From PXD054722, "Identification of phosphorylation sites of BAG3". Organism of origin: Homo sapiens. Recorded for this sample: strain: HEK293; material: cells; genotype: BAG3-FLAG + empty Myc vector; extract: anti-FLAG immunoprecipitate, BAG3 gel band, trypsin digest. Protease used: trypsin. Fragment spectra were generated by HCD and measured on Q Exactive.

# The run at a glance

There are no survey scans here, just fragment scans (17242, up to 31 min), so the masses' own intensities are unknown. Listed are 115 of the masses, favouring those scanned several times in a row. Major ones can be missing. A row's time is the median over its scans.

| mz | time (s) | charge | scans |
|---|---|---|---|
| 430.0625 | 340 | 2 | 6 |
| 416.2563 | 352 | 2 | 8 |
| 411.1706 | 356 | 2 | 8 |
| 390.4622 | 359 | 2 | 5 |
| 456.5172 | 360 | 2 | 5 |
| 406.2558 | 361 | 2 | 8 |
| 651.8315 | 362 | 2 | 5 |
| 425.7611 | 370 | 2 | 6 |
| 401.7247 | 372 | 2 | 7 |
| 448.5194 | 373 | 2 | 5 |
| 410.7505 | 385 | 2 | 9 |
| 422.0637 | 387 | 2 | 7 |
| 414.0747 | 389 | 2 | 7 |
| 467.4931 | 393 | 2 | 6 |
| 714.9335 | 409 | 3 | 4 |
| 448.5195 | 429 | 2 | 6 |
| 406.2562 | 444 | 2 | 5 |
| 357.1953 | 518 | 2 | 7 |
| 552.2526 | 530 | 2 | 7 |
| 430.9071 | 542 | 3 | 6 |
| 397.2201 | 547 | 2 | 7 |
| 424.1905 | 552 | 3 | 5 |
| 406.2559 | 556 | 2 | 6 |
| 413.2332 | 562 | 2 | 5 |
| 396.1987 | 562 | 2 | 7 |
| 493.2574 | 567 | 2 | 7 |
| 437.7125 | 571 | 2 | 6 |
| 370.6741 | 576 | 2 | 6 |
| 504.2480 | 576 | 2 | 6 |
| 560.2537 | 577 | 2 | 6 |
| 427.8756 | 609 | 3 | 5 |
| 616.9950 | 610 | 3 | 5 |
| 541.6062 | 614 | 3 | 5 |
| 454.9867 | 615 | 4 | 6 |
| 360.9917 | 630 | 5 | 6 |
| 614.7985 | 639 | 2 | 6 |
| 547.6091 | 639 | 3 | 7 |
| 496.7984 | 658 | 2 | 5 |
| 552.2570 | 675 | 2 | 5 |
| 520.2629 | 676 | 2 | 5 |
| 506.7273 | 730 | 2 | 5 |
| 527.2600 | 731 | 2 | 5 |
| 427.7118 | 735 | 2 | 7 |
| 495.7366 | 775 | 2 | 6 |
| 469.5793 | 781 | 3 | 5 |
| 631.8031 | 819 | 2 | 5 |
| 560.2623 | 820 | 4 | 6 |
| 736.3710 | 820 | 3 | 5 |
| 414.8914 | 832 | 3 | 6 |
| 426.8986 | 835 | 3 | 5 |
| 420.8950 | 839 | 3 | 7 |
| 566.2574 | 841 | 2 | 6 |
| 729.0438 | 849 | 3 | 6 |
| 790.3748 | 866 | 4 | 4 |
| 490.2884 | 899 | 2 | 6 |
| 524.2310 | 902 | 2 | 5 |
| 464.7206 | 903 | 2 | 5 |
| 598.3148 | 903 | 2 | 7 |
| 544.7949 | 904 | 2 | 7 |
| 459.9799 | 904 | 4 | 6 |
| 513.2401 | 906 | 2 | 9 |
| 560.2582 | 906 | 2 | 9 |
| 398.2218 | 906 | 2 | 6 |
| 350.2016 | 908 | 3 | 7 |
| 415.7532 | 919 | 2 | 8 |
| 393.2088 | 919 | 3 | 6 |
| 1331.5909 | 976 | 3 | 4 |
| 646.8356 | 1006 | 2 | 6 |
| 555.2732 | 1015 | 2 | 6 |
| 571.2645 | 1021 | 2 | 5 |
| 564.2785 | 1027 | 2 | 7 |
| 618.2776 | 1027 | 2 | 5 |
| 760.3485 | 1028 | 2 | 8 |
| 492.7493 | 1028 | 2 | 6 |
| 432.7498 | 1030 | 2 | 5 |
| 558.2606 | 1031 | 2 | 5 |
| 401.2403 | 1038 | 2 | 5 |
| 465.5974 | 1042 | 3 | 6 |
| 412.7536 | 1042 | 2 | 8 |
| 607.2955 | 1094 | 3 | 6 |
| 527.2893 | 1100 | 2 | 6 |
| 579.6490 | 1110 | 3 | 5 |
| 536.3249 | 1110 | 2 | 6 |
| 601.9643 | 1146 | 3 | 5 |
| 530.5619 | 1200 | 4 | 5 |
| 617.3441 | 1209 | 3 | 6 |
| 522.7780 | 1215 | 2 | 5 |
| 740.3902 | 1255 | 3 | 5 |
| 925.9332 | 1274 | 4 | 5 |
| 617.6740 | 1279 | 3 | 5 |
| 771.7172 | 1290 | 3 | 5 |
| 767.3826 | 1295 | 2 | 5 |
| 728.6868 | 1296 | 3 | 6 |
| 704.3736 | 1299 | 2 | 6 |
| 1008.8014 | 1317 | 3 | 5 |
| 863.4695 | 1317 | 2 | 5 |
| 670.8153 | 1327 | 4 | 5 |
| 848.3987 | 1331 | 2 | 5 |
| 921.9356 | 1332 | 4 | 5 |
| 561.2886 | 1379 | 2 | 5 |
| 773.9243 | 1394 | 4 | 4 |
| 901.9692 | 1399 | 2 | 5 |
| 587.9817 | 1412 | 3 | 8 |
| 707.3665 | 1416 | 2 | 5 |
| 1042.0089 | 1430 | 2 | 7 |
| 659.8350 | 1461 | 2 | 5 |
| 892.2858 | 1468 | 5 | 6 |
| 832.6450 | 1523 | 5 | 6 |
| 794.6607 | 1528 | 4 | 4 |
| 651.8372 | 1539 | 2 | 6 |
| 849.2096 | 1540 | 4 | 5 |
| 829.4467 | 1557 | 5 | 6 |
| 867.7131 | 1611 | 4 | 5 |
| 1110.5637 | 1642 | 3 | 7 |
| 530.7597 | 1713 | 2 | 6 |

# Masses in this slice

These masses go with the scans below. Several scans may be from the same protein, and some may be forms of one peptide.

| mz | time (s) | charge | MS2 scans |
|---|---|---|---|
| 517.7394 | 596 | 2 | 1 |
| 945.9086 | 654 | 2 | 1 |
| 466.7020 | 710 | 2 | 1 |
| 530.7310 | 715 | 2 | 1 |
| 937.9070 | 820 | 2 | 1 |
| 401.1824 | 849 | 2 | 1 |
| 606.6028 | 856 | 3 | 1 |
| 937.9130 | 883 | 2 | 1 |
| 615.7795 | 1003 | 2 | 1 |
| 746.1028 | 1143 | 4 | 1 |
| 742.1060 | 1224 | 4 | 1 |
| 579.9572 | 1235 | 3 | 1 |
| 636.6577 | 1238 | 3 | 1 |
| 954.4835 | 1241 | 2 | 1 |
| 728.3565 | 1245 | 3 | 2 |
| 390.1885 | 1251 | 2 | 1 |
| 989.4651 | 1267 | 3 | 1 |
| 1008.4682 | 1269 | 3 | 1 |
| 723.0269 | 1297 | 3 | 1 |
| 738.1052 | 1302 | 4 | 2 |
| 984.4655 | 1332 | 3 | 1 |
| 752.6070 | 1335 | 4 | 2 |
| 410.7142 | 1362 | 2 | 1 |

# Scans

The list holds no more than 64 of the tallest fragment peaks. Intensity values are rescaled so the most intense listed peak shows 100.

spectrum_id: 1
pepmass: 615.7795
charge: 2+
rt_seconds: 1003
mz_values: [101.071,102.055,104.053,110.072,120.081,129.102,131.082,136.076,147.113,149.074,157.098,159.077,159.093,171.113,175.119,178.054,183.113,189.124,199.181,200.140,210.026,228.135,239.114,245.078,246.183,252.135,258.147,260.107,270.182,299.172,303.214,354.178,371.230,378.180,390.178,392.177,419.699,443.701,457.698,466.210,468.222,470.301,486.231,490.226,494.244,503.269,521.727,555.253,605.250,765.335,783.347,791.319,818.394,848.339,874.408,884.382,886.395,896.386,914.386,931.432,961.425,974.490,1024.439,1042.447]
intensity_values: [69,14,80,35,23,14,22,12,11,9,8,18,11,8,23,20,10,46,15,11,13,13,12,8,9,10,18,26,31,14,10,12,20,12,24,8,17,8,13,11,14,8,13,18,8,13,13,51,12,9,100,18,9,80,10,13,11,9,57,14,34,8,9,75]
Marked peaks: y2 at 189.124, b2 at 159.077, b5 at 468.222, b6 at 555.253, b8 at 783.347, b8++ at 392.177, b9 at 914.386, b9++ at 457.698, b10 at 1042.447, b10++ at 521.727, y2-H2O at 171.113, y3-H2O at 299.172, b8-H2O at 765.335, b10-H2O at 1024.439, a2 at 131.082, a9 at 886.395, internal QV-CO at 200.140, internal QV at 228.135, internal TH at 239.114, internal MQ at 260.107, Q immonium at 101.071, M immonium at 104.053, H immonium at 110.072
Peptide: SAATHSPMMQVA
Conf.: very likely, 90%
Close rivals: none in contention

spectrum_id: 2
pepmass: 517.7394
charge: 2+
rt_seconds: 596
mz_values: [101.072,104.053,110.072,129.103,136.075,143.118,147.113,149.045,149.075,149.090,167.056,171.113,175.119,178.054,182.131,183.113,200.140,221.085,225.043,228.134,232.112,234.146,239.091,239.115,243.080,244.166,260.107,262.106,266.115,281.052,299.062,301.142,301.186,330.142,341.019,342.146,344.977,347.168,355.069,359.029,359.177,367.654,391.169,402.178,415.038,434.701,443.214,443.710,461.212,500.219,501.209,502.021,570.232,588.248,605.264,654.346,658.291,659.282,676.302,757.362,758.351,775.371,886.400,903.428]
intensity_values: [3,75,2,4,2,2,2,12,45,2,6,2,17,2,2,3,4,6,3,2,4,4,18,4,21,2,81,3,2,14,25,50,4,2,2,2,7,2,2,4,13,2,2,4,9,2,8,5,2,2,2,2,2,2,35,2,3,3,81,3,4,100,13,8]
Marked peaks: y1 at 175.119, y3 at 347.168, y4 at 461.212, y6 at 605.264, y7 at 676.302, y8 at 775.371, y9 at 903.428, b2 at 260.107, b3 at 359.177, y3-NH3 at 330.142, y5-NH3 at 501.209, y7-H2O at 658.291, y8-H2O at 757.362, y8-NH3 at 758.351, y9-NH3 at 886.400, y9-H2O++ at 443.214, b2-NH3 at 243.080, b3-NH3 at 342.146, b5-NH3 at 500.219, a2 at 232.112, internal VA-CO at 143.118, internal VA at 171.113, internal QV-CO at 200.140, internal QV at 228.134, Q immonium at 101.072, M immonium at 104.053
Peptide: MQVASGNGDR
Conf.: near certain, 99%
Close rivals: none in contention

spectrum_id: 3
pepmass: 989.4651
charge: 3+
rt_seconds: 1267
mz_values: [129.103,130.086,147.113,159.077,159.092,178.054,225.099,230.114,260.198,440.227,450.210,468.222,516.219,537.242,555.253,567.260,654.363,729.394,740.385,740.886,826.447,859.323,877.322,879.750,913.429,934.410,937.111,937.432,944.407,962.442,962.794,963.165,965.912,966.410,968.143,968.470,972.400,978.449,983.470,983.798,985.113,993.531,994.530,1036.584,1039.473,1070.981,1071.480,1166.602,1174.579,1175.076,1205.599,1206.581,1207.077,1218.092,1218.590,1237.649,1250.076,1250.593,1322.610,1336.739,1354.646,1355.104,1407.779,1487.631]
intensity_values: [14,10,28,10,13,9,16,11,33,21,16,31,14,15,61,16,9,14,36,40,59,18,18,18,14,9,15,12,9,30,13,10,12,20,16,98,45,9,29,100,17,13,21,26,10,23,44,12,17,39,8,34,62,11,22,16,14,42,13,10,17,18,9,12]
Relative to scan 1, the neutral mass is about 1735.83 Da heavier. The peaks in common include that scan's b2, b5 and b6.
Marked peaks: y1 at 147.113, y2 at 260.198, y6 at 729.394, y7 at 826.447, y9 at 1036.584, y11++ at 654.363, y13++ at 740.385, y22++ at 1206.581, b2 at 159.077, b3 at 230.114, b5 at 468.222, b6 at 555.253, b15 at 1487.631, b19++ at 965.912, b21++ at 1070.981, y1-H2O at 129.103, y1-NH3 at 130.086, y22-CH4SO++ at 1174.579, b5-H2O at 450.210, b6-H2O at 537.242, a5 at 440.227, prec-H2O+++ at 983.470, prec-NH3+++ at 983.798, internal HS at 225.099, internal PPGWE at 567.260, W immonium at 159.092, y13++ isotope at 740.886, b19++ isotope at 966.410, b21++ isotope at 1071.480, y22-CH4SO++ isotope at 1175.076, y22++ isotope at 1207.077
Peptide: SAATHSPMM[Oxidation]QVASGN[Deamidated]GDRDPLPPGWEIK
Conf.: toss-up, 55%
Close rivals: SAATHSPM[Oxidation]MQVASGN[Deamidated]GDRDPLPPGWEIK (long shot, 30%); another sequence or form (long shot, 15%)
Same sequence; the site is what is uncertain.

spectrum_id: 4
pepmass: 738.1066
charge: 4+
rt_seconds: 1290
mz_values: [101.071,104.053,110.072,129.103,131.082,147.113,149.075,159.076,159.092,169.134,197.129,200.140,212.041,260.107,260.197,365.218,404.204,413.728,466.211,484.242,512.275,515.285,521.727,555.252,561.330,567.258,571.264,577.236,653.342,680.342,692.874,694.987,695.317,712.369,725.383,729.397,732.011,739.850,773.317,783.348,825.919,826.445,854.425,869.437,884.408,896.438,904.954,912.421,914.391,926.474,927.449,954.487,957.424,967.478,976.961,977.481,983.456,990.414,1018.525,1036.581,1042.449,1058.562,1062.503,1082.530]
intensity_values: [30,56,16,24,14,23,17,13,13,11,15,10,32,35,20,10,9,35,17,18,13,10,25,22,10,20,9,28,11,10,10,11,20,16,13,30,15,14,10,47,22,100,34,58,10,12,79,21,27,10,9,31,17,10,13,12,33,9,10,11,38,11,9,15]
Against scan 1, this peptide measures about 1718.85 Da heavier. The peaks in common include scan 1's b2, b6, b8, b9, b10 and b10++.
Marked peaks: y1 at 147.113, y2 at 260.197, y6 at 729.397, y7 at 826.445, y7++ at 413.728, y9 at 1036.581, y15++ at 825.919, y16++ at 869.437, y17++ at 904.954, y18++ at 954.487, y19++ at 1018.525, b2 at 159.076, b6 at 555.252, b8 at 783.348, b9 at 914.391, b10 at 1042.449, b10++ at 521.727, b11++ at 571.264, b19++ at 957.424, y1-H2O at 129.103, y6-NH3 at 712.369, y17-NH3++ at 896.438, a2 at 131.082, internal MQ at 260.107, internal LPPG at 365.218, internal PPGWE at 567.258, internal PPGWEI at 680.342, Q immonium at 101.071, M immonium at 104.053, H immonium at 110.072, W immonium at 159.092
Peptide: SAATHSPMMQVASGNGDRDPLPPGWEIK
Conf.: very likely, 90%
Close rivals: none in contention

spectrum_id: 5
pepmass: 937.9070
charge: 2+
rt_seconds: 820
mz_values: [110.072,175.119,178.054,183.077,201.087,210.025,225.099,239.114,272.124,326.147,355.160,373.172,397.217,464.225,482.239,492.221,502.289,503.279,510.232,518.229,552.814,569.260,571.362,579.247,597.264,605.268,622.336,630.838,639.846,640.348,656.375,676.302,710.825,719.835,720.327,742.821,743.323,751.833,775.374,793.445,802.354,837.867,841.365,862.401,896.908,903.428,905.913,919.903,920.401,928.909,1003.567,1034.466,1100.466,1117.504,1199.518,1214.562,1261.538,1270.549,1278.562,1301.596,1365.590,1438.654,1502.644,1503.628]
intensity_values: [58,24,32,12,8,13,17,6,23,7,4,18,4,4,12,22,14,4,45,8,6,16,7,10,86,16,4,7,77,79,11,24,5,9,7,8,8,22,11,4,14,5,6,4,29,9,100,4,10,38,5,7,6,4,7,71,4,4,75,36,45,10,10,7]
Relative to scan 2, this peptide measures about 840.34 Da heavier. Shared peaks include scan 2's y1, y6, y7, y8 and y9. Moved by the same mass: that scan's b2 to 1100.466 (b10 here), b3 to 1199.518 (b11 here).
Marked peaks: y1 at 175.119, y5 at 518.229, y6 at 605.268, y7 at 676.302, y8 at 775.374, y9 at 903.428, y10 at 1034.466, y12 at 1278.562, y13 at 1365.590, y14 at 1502.644, y14++ at 751.833, y15++ at 802.354, y16++ at 837.867, b2 at 201.087, b3 at 272.124, b4 at 373.172, b5 at 510.232, b6 at 597.264, b8 at 841.365, b10 at 1100.466, b11 at 1199.518, b12 at 1270.549, y11-CH4SO at 1117.504, y12-CH4SO at 1214.562, y12-NH3 at 1261.538, y13-CH4SO at 1301.596, y14-CH4SO at 1438.654, y14-H2O++ at 742.821, y14-NH3++ at 743.323, b2-H2O at 183.077, b4-H2O at 355.160, b5-H2O at 492.221, b6-H2O at 579.247, a5 at 482.239, prec-CH4SO++ at 905.913, prec-H2O++ at 928.909, internal HS at 225.099, internal TH at 239.114, internal THS at 326.147, H immonium at 110.072
Peptide: [Acetyl]-SAATHSPM[Oxidation]MQVASGNGDR
Conf.: very likely, 85%
Close rivals: [Acetyl]-SAATHSPMM[Oxidation]QVASGNGDR (long shot, 15%)
Same sequence; the site is what is uncertain.

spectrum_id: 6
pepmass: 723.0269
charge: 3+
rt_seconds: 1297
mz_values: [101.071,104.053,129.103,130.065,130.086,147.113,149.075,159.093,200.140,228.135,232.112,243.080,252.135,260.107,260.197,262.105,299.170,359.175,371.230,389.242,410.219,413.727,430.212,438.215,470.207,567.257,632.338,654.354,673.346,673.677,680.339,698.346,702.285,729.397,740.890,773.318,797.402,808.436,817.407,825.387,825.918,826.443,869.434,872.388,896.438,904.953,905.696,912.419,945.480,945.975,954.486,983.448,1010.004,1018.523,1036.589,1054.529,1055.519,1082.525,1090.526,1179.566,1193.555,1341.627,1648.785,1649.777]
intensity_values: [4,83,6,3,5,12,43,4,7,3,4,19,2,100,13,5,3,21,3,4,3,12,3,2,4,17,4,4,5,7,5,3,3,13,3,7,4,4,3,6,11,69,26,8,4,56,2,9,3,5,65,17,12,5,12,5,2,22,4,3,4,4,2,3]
Against scan 4, this peptide measures about 782.34 Da lighter. Shared peaks include scan 4's y7, y7++, y9, y15++, y16++, y17++, y18++ and y19++. Shifted by that mass: that scan's b10 to 260.107 (b2 here).
Marked peaks: y1 at 147.113, y2 at 260.197, y3 at 389.242, y5 at 632.338, y6 at 729.397, y7 at 826.443, y7++ at 413.727, y9 at 1036.589, y11++ at 654.354, y14++ at 797.402, y15++ at 825.918, y16++ at 869.434, y17++ at 904.953, y18++ at 954.486, y19++ at 1018.523, b2 at 260.107, b3 at 359.175, b4 at 430.212, b13 at 1341.627, y1-H2O at 129.103, y1-NH3 at 130.086, y3-H2O at 371.230, y7-H2O at 808.436, y15-NH3++ at 817.407, y17-NH3++ at 896.438, y18-H2O++ at 945.480, y18-NH3++ at 945.975, y19-NH3++ at 1010.004, b2-NH3 at 243.080, a2 at 232.112, internal QV-CO at 200.140, internal QV at 228.135, internal PPG at 252.135, internal QVA at 299.170, internal PPGW at 438.215, internal PGWE at 470.207, internal PPGWE at 567.257, internal PPGWEI at 680.339, Q immonium at 101.071, M immonium at 104.053, W immonium at 159.093
Peptide: MQVASGNGDRDPLPPGWEIK
Conf.: near certain, 99%
Close rivals: none in contention

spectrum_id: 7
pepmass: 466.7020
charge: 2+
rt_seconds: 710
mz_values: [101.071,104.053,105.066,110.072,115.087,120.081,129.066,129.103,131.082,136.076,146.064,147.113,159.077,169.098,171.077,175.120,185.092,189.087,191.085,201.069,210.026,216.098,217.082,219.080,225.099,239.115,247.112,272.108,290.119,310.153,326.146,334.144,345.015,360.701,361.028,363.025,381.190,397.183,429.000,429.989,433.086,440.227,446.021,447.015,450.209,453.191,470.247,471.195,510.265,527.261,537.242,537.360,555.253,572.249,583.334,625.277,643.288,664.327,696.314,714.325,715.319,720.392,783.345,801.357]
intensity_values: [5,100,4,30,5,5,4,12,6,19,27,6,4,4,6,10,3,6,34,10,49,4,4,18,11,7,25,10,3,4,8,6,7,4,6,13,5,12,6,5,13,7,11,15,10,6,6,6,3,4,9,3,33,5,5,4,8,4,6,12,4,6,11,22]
Marked peaks: y2 at 247.112, y3 at 334.144, y5 at 572.249, y6 at 643.288, y7 at 714.325, y8 at 801.357, b2 at 219.080, b3 at 290.119, b8 at 783.345, y4-H2O at 453.191, y6-H2O at 625.277, y7-H2O at 696.314, b2-H2O at 201.069, b3-H2O at 272.108, a2 at 191.085, internal SA-CO at 131.082, internal SA at 159.077, internal SP at 185.092, internal HS at 225.099, internal TH at 239.115, internal ATH at 310.153, internal THS at 326.146, internal AATH at 381.190, internal ATHS at 397.183, M immonium at 104.053, H immonium at 110.072
Peptide: MSAATHSPM
Conf.: near certain, 99%
Close rivals: none in contention

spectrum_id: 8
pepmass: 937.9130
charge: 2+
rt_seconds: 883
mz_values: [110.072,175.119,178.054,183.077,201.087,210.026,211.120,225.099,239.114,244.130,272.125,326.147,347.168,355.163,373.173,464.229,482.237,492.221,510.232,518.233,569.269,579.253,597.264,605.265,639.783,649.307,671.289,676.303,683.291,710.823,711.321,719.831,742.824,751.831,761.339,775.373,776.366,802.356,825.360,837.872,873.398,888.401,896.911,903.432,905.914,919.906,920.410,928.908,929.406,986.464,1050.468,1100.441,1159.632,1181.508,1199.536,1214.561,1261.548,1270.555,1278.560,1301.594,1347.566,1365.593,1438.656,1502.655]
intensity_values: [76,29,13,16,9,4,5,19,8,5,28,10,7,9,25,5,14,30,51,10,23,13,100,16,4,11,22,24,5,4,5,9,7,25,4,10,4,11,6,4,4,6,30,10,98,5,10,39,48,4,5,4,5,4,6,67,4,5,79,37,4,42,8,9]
Same precursor as scan 5. A modification may sit on another residue here, which would move the fragments between the two sites. Recurring here: scan 5's y8, y9, y12, y13, y14, y14++, y15++ and y16++.
Marked peaks: y1 at 175.119, y3 at 347.168, y5 at 518.233, y6 at 605.265, y7 at 676.303, y8 at 775.373, y9 at 903.432, y10 at 1050.468, y11 at 1181.508, y12 at 1278.560, y12++ at 639.783, y13 at 1365.593, y14 at 1502.655, y14++ at 751.831, y15++ at 802.356, y16++ at 837.872, y17++ at 873.398, b2 at 201.087, b3 at 272.125, b4 at 373.173, b5 at 510.232, b6 at 597.264, b8 at 825.360, b12 at 1270.555, y10-CH4SO at 986.464, y12-CH4SO at 1214.561, y13-CH4SO at 1301.594, y14-CH4SO at 1438.656, y14-CH4SO++ at 719.831, y14-H2O++ at 742.824, b2-H2O at 183.077, b4-H2O at 355.163, b5-H2O at 492.221, b6-H2O at 579.253, a3 at 244.130, a5 at 482.237, a6 at 569.269, prec-CH4SO++ at 905.914, prec-H2O++ at 928.908, prec-NH3++ at 929.406, internal TH-CO at 211.120, internal HS at 225.099, internal TH at 239.114, internal THS at 326.147, H immonium at 110.072
Peptide: [Acetyl]-SAATHSPMM[Oxidation]QVASGNGDR
Conf.: near certain, 99%
Close rivals: none in contention

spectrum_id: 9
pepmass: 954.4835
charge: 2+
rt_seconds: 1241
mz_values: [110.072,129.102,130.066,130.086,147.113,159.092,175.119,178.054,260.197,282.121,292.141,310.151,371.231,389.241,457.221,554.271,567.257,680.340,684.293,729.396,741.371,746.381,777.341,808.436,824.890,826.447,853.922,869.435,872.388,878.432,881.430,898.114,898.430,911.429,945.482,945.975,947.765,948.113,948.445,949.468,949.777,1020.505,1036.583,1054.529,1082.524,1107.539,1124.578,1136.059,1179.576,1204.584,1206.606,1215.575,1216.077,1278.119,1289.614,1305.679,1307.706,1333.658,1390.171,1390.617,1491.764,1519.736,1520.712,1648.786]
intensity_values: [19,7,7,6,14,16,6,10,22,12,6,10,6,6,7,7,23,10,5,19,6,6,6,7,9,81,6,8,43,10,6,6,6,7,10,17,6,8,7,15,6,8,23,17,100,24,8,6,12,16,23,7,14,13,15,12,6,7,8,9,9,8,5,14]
Relative to scan 6, the neutral mass is about 259.11 Da lighter. The peaks in common include that scan's y1, y2, y3, y6, y7, y9 and y16++. Shifted by that mass: that scan's b13 to 1082.524 (b11 here).
Marked peaks: y1 at 147.113, y2 at 260.197, y3 at 389.241, y6 at 729.396, y7 at 826.447, y9 at 1036.583, y11 at 1307.706, y16++ at 869.435, b9 at 872.388, b11 at 1082.524, b12 at 1179.576, b14 at 1333.658, b15 at 1519.736, b16 at 1648.786, b16++ at 824.890, b17++ at 881.430, y1-H2O at 129.102, y1-NH3 at 130.086, y3-H2O at 371.231, y7-H2O at 808.436, a11 at 1054.529, prec-H2O++ at 945.482, prec-NH3++ at 945.975, internal PPGWE at 567.257, internal PPGWEI at 680.340, W immonium at 159.092
Peptide: VASGNGDRDPLPPGWEIK
Conf.: near certain, 99%
Close rivals: none in contention

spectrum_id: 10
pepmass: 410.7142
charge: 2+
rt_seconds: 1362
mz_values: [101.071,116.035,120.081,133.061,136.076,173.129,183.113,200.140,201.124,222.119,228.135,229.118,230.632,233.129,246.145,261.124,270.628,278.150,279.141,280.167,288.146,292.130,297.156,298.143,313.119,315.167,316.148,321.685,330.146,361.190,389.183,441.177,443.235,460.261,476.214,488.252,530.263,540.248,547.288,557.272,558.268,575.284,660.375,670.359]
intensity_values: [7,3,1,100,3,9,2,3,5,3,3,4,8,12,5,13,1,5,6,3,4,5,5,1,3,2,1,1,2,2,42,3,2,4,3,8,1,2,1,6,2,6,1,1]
Marked peaks: y1 at 133.061, y2 at 246.145, b2 at 229.118, b5 at 575.284, y1-NH3 at 116.035, y2-H2O at 228.135, b5-H2O at 557.272, b6-H2O at 670.359, a2 at 201.124, a5 at 547.288, Q immonium at 101.071, F immonium at 120.081
Peptide: DIQAFLN
Conf.: likely, 75%
Close rivals: another sequence or form (long shot, 25%)

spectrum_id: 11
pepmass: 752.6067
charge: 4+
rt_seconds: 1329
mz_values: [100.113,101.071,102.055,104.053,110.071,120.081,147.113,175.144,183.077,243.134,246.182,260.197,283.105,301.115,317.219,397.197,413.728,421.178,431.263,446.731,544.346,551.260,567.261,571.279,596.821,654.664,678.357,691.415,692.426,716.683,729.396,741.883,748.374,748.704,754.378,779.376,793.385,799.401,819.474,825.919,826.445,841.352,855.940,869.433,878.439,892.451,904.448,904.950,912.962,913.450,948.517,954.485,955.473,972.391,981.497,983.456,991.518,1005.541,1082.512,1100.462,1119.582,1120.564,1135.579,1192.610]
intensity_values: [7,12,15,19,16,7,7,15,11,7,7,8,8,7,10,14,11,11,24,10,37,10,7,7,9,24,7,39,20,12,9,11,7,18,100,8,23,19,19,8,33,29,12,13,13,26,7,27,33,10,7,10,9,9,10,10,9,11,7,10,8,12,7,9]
Against scan 4, the neutral mass is about 58.00 Da heavier. Recurring here: scan 4's y2, y6, y7, y7++, y15++, y16++, y17++ and y18++. Moved by the same mass: that scan's b8 to 841.352, b9 to 972.391, b10 to 1100.462.
Marked peaks: y1 at 147.113, y2 at 260.197, y6 at 729.396, y7 at 826.445, y7++ at 413.728, y15++ at 825.919, y16++ at 869.433, y17++ at 904.950, y18++ at 954.485, b8 at 841.352, b8++ at 421.178, b9 at 972.391, b10 at 1100.462, b2-H2O at 183.077, a1 at 102.055, internal PPGWE at 567.261, Q immonium at 101.071, M immonium at 104.053, H immonium at 110.071
Peptide: [Acetyl]-SAATHSPM[Oxidation]MQVASGNGDRDPLPPGWEIK
Conf.: very likely, 90%
Close rivals: none in contention

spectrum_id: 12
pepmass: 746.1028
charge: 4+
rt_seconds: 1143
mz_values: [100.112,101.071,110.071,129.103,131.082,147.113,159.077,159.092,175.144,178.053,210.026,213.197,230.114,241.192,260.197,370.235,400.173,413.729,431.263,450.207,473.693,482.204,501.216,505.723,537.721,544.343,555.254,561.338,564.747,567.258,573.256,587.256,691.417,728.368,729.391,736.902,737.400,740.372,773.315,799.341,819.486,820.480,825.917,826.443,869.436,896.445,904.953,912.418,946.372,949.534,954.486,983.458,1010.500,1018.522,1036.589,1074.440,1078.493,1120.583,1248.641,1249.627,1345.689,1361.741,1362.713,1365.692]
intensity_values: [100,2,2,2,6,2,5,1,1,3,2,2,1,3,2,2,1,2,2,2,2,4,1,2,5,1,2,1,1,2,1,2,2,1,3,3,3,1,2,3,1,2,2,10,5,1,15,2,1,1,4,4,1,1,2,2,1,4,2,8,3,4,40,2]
Against scan 11, the neutral mass is about 26.02 Da lighter. Shared peaks include scan 11's y2, y6, y7, y7++, y15++, y16++, y17++ and y18++. Moved by the same mass: scan 11's b9 to 946.372, b10 to 1074.440.
Marked peaks: y1 at 147.113, y2 at 260.197, y6 at 729.391, y7 at 826.443, y7++ at 413.729, y9 at 1036.589, y15++ at 825.917, y16++ at 869.436, y17++ at 904.953, y18++ at 954.486, y19++ at 1018.522, y20+++ at 728.368, b2 at 159.077, b3 at 230.114, b6 at 555.254, b8 at 799.341, b8++ at 400.173, b9 at 946.372, b9++ at 473.693, b10 at 1074.440, b10++ at 537.721, b11++ at 587.256, b21++ at 1078.493, y1-H2O at 129.103, y17-NH3++ at 896.445, b5-H2O at 450.207, a2 at 131.082, internal PPGWE at 567.258, Q immonium at 101.071, H immonium at 110.071, W immonium at 159.092
Peptide: SAATHSPM[Oxidation]M[Oxidation]QVASGNGDRDPLPPGWEIK
Conf.: near certain, 99%
Close rivals: none in contention

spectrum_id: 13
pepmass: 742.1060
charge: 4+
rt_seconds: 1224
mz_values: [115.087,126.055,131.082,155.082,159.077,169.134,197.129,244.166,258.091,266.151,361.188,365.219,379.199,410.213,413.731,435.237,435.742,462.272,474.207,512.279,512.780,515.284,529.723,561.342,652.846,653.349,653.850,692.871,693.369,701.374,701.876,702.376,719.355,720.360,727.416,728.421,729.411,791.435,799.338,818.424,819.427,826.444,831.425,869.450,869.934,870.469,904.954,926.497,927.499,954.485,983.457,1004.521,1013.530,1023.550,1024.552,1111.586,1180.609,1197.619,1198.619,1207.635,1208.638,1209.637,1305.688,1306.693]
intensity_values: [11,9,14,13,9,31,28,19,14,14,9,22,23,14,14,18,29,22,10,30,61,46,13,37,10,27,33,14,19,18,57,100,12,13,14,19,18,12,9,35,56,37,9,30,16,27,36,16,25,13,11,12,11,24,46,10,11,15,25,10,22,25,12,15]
Relative to scan 12, this peptide measures about 15.99 Da lighter. The peaks in common include scan 12's b2, b8, y7, y7++, y17++ and y18++. Shifted by that mass, divided by the ion's charge: that scan's b10++ to 529.723.
Marked peaks: y7 at 826.444, y7++ at 413.731, y17++ at 904.954, y18++ at 954.485, b2 at 159.077, b8 at 799.338, b10++ at 529.723, a2 at 131.082
Peptide: SAATHSPM[Oxidation]MQVASGNGDRDPLPPGWEIK
Conf.: toss-up, 55%
Close rivals: SAATHSPMM[Oxidation]QVASGNGDRDPLPPGWEIK (long shot, 5%); another sequence or form (toss-up, 40%)
Same sequence; the site is what is uncertain.

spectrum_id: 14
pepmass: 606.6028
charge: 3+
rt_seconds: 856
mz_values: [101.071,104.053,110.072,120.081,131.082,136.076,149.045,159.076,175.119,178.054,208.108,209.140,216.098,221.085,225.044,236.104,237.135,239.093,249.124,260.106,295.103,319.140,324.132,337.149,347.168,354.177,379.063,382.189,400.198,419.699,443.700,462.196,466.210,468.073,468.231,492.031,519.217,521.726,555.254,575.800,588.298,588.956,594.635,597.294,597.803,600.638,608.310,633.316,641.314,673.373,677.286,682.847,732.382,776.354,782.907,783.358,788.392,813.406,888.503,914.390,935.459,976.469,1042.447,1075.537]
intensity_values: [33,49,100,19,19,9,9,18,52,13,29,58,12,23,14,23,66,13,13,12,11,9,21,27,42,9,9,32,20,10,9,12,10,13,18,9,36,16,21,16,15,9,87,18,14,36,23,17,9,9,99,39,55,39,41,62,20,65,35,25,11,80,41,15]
Against scan 1, the neutral mass is about 587.24 Da heavier. Shared peaks include that scan's b2, b6, b9, b10 and b10++. Shifted by that mass: scan 1's y2 to 776.354 (y8 here).
Marked peaks: y1 at 175.119, y3 at 347.168, y4 at 462.196, y5 at 519.217, y7 at 677.286, y8 at 776.354, b2 at 159.076, b6 at 555.254, b9 at 914.390, b10 at 1042.447, b10++ at 521.726, y9-H2O++ at 443.700, a2 at 131.082, internal ASG at 216.098, Q immonium at 101.071, M immonium at 104.053, H immonium at 110.072
Peptide: SAATHSPMMQVASGN[Deamidated]GDR
Conf.: near certain, 99%
Close rivals: none in contention

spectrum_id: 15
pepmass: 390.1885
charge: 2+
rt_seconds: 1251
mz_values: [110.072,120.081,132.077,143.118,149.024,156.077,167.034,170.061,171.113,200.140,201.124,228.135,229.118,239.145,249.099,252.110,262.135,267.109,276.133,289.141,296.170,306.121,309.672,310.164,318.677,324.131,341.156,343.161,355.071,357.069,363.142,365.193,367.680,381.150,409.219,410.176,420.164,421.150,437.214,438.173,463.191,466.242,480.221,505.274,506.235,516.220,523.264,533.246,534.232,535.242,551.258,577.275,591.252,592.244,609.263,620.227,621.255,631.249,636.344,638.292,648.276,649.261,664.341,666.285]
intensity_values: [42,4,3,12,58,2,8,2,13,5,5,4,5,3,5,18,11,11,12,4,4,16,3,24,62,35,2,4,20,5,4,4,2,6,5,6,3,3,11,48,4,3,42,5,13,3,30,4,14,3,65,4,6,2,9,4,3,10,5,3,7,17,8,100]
Marked peaks: y5 at 551.258, y5++ at 276.133, y6 at 666.285, b2 at 229.118, y5-H2O at 533.246, y6-H2O at 648.276, y6-NH3 at 649.261, a2 at 201.124
Peptide: IDM[Oxidation]SAAR
Conf.: very likely, 95%
Close rivals: none in contention

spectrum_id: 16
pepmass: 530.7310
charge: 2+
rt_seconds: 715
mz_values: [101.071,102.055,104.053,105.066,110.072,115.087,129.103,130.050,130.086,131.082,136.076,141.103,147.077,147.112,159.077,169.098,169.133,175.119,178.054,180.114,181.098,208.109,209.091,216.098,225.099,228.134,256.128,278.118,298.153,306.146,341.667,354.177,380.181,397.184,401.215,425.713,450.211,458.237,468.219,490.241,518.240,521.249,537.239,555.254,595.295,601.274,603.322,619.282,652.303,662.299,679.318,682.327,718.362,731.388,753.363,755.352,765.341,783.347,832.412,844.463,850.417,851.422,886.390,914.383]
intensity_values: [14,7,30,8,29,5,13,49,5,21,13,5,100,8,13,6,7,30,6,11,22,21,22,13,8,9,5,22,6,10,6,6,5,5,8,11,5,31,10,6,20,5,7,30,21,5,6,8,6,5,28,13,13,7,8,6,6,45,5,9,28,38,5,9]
Against scan 1, this peptide measures about 170.10 Da lighter. Recurring here: that scan's b2, b5, b6, b8 and b9.
Marked peaks: y1 at 147.077, y2 at 278.118, b2 at 159.077, b5 at 468.219, b6 at 555.254, b7 at 652.303, b8 at 783.347, b9 at 914.383, y1-NH3 at 130.050, b5-H2O at 450.211, b6-H2O at 537.239, b8-H2O at 765.341, a2 at 131.082, a8 at 755.352, a9 at 886.390, internal HS at 225.099, internal ATHS at 397.184, Q immonium at 101.071, M immonium at 104.053, H immonium at 110.072
Peptide: SAATHSPMMQ
Conf.: near certain, 99%
Close rivals: none in contention

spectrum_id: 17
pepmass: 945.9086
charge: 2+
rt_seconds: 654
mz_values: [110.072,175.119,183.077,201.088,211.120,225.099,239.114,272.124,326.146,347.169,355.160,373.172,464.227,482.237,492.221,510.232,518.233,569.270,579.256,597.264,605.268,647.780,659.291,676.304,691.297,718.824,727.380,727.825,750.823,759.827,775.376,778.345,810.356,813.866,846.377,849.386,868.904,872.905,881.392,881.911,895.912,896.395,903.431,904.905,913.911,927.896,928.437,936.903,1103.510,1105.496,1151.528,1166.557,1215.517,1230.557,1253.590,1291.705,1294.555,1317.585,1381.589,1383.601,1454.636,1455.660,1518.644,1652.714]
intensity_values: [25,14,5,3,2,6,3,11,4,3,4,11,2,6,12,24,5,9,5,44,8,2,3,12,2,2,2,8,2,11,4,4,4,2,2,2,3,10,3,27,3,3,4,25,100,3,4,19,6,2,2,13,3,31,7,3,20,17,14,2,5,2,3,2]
Compared with scan 8, the neutral mass is about 15.99 Da heavier. The peaks in common include that scan's b6, y1, y3, y5, y6, y7, y8 and y9. Shifted by that mass, divided by the ion's charge: scan 8's y12 to 1294.555, y12++ to 647.780, y13 to 1381.589, y14 to 1518.644, y14++ to 759.827.
Marked peaks: y1 at 175.119, y3 at 347.169, y5 at 518.233, y6 at 605.268, y7 at 676.304, y8 at 775.376, y9 at 903.431, y12 at 1294.555, y12++ at 647.780, y13 at 1381.589, y13++ at 691.297, y14 at 1518.644, y14++ at 759.827, y15++ at 810.356, y17++ at 881.392, b2 at 201.088, b3 at 272.124, b4 at 373.172, b5 at 510.232, b6 at 597.264, b11 at 1215.517, y12-CH4SO at 1230.557, y13-CH4SO at 1317.585, y14-CH4SO++ at 727.825, y14-H2O++ at 750.823, y17-CH4SO++ at 849.386, b2-H2O at 183.077, b4-H2O at 355.160, b5-H2O at 492.221, b6-H2O at 579.256, a5 at 482.237, a6 at 569.270, prec-CH4SO++ at 913.911, prec-H2O++ at 936.903, internal TH-CO at 211.120, internal HS at 225.099, internal TH at 239.114, internal THS at 326.146, H immonium at 110.072
Peptide: [Acetyl]-SAATHSPM[Oxidation]M[Oxidation]QVASGNGDR
Conf.: near certain, 99%
Close rivals: none in contention

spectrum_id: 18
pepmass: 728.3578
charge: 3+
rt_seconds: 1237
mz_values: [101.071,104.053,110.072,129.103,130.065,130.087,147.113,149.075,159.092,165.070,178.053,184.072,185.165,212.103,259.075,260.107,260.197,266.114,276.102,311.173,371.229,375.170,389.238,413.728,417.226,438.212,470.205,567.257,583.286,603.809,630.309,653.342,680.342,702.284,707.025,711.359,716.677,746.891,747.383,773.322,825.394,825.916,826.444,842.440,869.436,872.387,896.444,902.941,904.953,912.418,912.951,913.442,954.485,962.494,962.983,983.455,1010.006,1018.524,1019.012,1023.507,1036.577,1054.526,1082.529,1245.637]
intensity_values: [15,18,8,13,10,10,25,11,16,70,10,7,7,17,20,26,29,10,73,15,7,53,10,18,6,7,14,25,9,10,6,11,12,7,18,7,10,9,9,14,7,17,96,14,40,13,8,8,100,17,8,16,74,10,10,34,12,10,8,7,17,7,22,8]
Against scan 6, the neutral mass is about 15.99 Da heavier. The peaks in common include that scan's y7, y7++, y9, y15++, y16++, y17++, y18++ and y19++. Shifted by that mass: that scan's b2 to 276.102, b3 to 375.170.
Marked peaks: y1 at 147.113, y2 at 260.197, y3 at 389.238, y7 at 826.444, y7++ at 413.728, y9 at 1036.577, y15++ at 825.916, y16++ at 869.436, y17++ at 904.953, y18++ at 954.485, y19++ at 1018.524, b2 at 276.102, b3 at 375.170, y1-H2O at 129.103, y1-NH3 at 130.087, y3-H2O at 371.229, y17-NH3++ at 896.444, y19-NH3++ at 1010.006, b2-CH4SO at 212.103, b2-NH3 at 259.075, b3-CH4SO at 311.173, prec-CH4SO+++ at 707.025, internal PPGW at 438.212, internal PGWE at 470.205, internal PPGWE at 567.257, internal PGWEI at 583.286, internal PPGWEI at 680.342, Q immonium at 101.071, M immonium at 104.053, W immonium at 159.092
Peptide: M[Oxidation]QVASGNGDRDPLPPGWEIK
Conf.: near certain, 99%
Close rivals: none in contention

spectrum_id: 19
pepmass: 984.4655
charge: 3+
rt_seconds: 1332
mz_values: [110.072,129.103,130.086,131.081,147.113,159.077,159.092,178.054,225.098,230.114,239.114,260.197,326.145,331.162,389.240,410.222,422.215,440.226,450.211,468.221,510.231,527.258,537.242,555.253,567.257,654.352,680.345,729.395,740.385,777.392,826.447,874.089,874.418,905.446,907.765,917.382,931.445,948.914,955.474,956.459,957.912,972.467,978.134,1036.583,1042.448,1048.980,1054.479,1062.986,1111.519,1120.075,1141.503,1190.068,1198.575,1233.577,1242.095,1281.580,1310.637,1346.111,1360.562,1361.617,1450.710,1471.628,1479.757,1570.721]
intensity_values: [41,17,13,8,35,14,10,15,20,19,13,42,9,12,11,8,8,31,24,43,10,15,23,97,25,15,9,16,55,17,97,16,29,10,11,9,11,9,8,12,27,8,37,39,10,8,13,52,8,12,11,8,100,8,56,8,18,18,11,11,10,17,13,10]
Marked peaks: y1 at 147.113, y2 at 260.197, y3 at 389.240, y6 at 729.395, y7 at 826.447, y9 at 1036.583, y13 at 1479.757, y13++ at 740.385, y17++ at 905.446, y22++ at 1198.575, y23++ at 1242.095, y25+++ at 907.765, y26+++ at 931.445, b2 at 159.077, b3 at 230.114, b4 at 331.162, b5 at 468.221, b6 at 555.253, b10 at 1042.448, b15 at 1471.628, b19++ at 957.912, b21++ at 1062.986, b25++ at 1281.580, b26++ at 1346.111, y1-H2O at 129.103, y1-NH3 at 130.086, y22-NH3++ at 1190.068, y23-NH3++ at 1233.577, b5-H2O at 450.211, b6-H2O at 537.242, a2 at 131.081, a5 at 440.226, a6 at 527.258, prec-H2O+++ at 978.134, internal HS at 225.098, internal TH at 239.114, internal THS at 326.145, internal PPGWE at 567.257, internal PPGWEI at 680.345, H immonium at 110.072, W immonium at 159.092
Peptide: SAATHSPMMQVASGN[Deamidated]GDRDPLPPGWEIK via the M+1 peak
Conf.: very likely, 90%
Close rivals: none in contention

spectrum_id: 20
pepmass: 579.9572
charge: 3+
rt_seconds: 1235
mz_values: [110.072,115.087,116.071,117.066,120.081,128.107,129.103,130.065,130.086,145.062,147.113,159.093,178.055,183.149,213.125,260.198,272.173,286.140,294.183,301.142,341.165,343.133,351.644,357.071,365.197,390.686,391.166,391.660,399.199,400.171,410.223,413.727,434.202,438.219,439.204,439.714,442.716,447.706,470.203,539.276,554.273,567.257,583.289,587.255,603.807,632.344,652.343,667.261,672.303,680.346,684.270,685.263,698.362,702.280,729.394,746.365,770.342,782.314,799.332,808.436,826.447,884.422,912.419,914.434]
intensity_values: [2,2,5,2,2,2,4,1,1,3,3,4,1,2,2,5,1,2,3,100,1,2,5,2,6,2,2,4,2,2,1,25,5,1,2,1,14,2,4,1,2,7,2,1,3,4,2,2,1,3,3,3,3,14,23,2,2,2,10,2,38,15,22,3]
Relative to scan 9, this peptide measures about 170.10 Da lighter. Recurring here: scan 9's y1, y2, y6 and y7. Moved by the same mass: scan 9's b9 to 702.280 (b7 here), b11 to 912.419 (b9 here).
Marked peaks: y1 at 147.113, y2 at 260.198, y5 at 632.344, y6 at 729.394, y6++ at 365.197, y7 at 826.447, y7++ at 413.727, b2 at 145.062, b6 at 587.255, b7 at 702.280, b7++ at 351.644, b8 at 799.332, b8++ at 400.171, b9 at 912.419, y1-H2O at 129.103, y1-NH3 at 130.086, y7-H2O at 808.436, b7-H2O at 684.270, b7-NH3 at 685.263, b7-NH3++ at 343.133, b8-NH3 at 782.314, b8-H2O++ at 391.166, b8-NH3++ at 391.660, b9-H2O++ at 447.706, a2 at 117.066, a9 at 884.422, internal PGWE at 470.203, internal PPGWE at 567.257, internal PGWEI at 583.289, internal PPGWEI at 680.346, W immonium at 159.093
Peptide: SGNGDRDPLPPGWEIK
Conf.: near certain, 99%
Close rivals: none in contention

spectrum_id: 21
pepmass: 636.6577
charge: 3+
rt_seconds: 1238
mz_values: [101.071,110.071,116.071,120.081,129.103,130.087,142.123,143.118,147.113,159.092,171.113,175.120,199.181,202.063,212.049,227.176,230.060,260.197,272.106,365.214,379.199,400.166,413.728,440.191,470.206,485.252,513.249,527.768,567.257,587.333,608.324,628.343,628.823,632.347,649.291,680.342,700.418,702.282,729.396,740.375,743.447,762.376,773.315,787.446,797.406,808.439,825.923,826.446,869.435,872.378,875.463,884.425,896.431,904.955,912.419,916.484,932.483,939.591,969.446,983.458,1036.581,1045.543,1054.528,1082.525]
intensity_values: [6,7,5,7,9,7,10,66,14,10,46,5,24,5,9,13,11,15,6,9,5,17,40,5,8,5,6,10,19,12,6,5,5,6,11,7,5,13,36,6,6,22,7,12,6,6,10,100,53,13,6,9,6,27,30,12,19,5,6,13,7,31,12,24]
The same neutral mass as scan 9, at another charge and at about the same time. Shared peaks include scan 9's b9, b11, y1, y2, y6, y7, y9 and y16++.
Marked peaks: y1 at 147.113, y2 at 260.197, y5 at 632.347, y6 at 729.396, y7 at 826.446, y7++ at 413.728, y9 at 1036.581, y14++ at 797.406, y15++ at 825.923, y16++ at 869.435, y17++ at 904.955, b2 at 171.113, b9 at 872.378, b10 at 969.446, b11 at 1082.525, y1-H2O at 129.103, y1-NH3 at 130.087, y7-H2O at 808.439, y17-NH3++ at 896.431, a2 at 143.118, a11 at 1054.528, internal PGWE at 470.206, internal PPGWE at 567.257, internal PPGWEI at 680.342, W immonium at 159.092
Peptide: VASGNGDRDPLPPGWEIK
Conf.: near certain, 99%
Close rivals: none in contention

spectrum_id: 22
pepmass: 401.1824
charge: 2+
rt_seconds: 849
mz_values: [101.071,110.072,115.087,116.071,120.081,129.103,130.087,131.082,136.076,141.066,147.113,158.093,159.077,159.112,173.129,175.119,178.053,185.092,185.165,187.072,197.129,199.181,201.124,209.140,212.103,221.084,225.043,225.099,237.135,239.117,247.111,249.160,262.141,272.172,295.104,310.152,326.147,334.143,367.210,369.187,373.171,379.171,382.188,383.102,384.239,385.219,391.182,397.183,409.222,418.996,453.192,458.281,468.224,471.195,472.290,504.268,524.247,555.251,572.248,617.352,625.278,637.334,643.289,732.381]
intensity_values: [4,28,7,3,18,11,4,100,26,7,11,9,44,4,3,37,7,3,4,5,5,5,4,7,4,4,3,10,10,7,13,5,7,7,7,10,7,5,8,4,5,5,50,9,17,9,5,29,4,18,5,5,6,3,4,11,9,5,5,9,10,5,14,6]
Against scan 7, this peptide measures about 131.04 Da lighter. Recurring here: that scan's y2, y3, y5 and y6. Moved by the same mass: scan 7's b3 to 159.077 (b2 here).
Marked peaks: y2 at 247.111, y3 at 334.143, y4 at 471.195, y5 at 572.248, y6 at 643.289, b2 at 159.077, b5 at 468.224, b6 at 555.251, y4-H2O at 453.192, y6-H2O at 625.278, b2-H2O at 141.066, b3-H2O at 212.103, a2 at 131.082, internal ATH at 310.152, internal THS at 326.147, internal ATHS at 397.183, H immonium at 110.072
Peptide: SAATHSPM
Conf.: near certain, 98%
Close rivals: none in contention

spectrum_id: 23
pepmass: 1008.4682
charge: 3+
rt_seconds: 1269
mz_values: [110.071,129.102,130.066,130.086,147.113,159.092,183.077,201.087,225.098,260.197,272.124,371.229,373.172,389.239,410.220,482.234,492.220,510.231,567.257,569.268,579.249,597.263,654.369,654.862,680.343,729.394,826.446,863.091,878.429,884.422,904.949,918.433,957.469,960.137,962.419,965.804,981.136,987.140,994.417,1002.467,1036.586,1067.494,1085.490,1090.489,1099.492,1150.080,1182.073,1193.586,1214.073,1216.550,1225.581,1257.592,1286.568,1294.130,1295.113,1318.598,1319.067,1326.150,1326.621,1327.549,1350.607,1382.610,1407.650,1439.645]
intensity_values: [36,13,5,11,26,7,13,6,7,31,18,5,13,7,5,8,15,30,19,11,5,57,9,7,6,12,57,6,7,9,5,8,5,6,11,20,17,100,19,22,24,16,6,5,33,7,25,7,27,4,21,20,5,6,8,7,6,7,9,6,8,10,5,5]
Compared with scan 11, this peptide measures about 15.99 Da heavier. The peaks in common include scan 11's y1, y2, y6, y7 and y17++.
Marked peaks: y1 at 147.113, y2 at 260.197, y3 at 389.239, y6 at 729.394, y7 at 826.446, y9 at 1036.586, y17++ at 904.949, y22++ at 1214.073, y23++ at 1257.592, b2 at 201.087, b3 at 272.124, b4 at 373.172, b5 at 510.231, b6 at 597.263, b19++ at 994.417, b21++ at 1099.492, b26++ at 1382.610, y1-H2O at 129.102, y1-NH3 at 130.086, y3-H2O at 371.229, y22-CH4SO++ at 1182.073, b2-H2O at 183.077, b5-H2O at 492.220, b6-H2O at 579.249, b21-H2O++ at 1090.489, a5 at 482.234, a6 at 569.268, prec-CH4SO+++ at 987.140, prec-H2O+++ at 1002.467, internal HS at 225.098, internal PPGWE at 567.257, internal PPGWEI at 680.343, H immonium at 110.071, W immonium at 159.092
Peptide: [Acetyl]-SAATHSPM[Oxidation]M[Oxidation]QVASGNGDRDPLPPGWEIK
Conf.: near certain, 98%
Close rivals: none in contention

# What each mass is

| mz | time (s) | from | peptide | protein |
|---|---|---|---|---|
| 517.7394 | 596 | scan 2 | MQVASGNGDR | BAG3 |
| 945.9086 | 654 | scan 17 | [Acetyl]-SAATHSPM[Oxidation]M[Oxidation]QVASGNGDR | BAG3 |
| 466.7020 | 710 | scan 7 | MSAATHSPM | BAG3 |
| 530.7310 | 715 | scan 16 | SAATHSPMMQ | BAG3 |
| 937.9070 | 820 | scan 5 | [Acetyl]-SAATHSPM[Oxidation]MQVASGNGDR (site uncertain) | BAG3 |
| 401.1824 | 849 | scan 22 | SAATHSPM | BAG3 |
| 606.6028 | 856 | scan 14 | SAATHSPMMQVASGN[Deamidated]GDR | BAG3 |
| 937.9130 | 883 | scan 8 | [Acetyl]-SAATHSPMM[Oxidation]QVASGNGDR | BAG3 |
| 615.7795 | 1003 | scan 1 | SAATHSPMMQVA | BAG3 |
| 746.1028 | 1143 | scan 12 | SAATHSPM[Oxidation]M[Oxidation]QVASGNGDRDPLPPGWEIK | BAG3 |
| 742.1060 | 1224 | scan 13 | SAATHSPM[Oxidation]MQVASGNGDRDPLPPGWEIK (uncertain) | BAG3, if the peptide is right |
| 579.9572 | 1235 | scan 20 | SGNGDRDPLPPGWEIK | BAG3 |
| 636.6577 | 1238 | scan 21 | VASGNGDRDPLPPGWEIK | BAG3 |
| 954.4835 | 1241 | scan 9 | VASGNGDRDPLPPGWEIK | BAG3 |
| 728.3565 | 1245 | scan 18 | M[Oxidation]QVASGNGDRDPLPPGWEIK | BAG3 |
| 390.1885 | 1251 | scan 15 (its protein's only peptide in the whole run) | IDM[Oxidation]SAAR | ZDHHC6 (rests on one peptide) |
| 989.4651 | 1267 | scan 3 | SAATHSPMM[Oxidation]QVASGN[Deamidated]GDRDPLPPGWEIK (site uncertain) | BAG3 |
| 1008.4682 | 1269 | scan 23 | [Acetyl]-SAATHSPM[Oxidation]M[Oxidation]QVASGNGDRDPLPPGWEIK | BAG3 |
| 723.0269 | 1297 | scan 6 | MQVASGNGDRDPLPPGWEIK | BAG3 |
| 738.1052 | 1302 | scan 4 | SAATHSPMMQVASGNGDRDPLPPGWEIK | BAG3 |
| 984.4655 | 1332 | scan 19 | SAATHSPMMQVASGN[Deamidated]GDRDPLPPGWEIK via the M+1 peak | BAG3 |
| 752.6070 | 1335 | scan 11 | [Acetyl]-SAATHSPM[Oxidation]MQVASGNGDRDPLPPGWEIK | BAG3 |
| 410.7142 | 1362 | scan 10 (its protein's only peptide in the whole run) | DIQAFLN (uncertain) | NAGS, if the peptide is right (rests on one peptide) |

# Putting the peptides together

- Scans 1, 2, 3, 4, 5, 6, 7, 8, 9, 11, 12, 14, 16, 17, 18, 19, 20, 21, 22 and 23: 10 peptides of BAG family molecular chaperone regulator 3 (BAG3, O95817). These scans cover residues 1-29 of its 575 residues. Scan 13 may belong here too.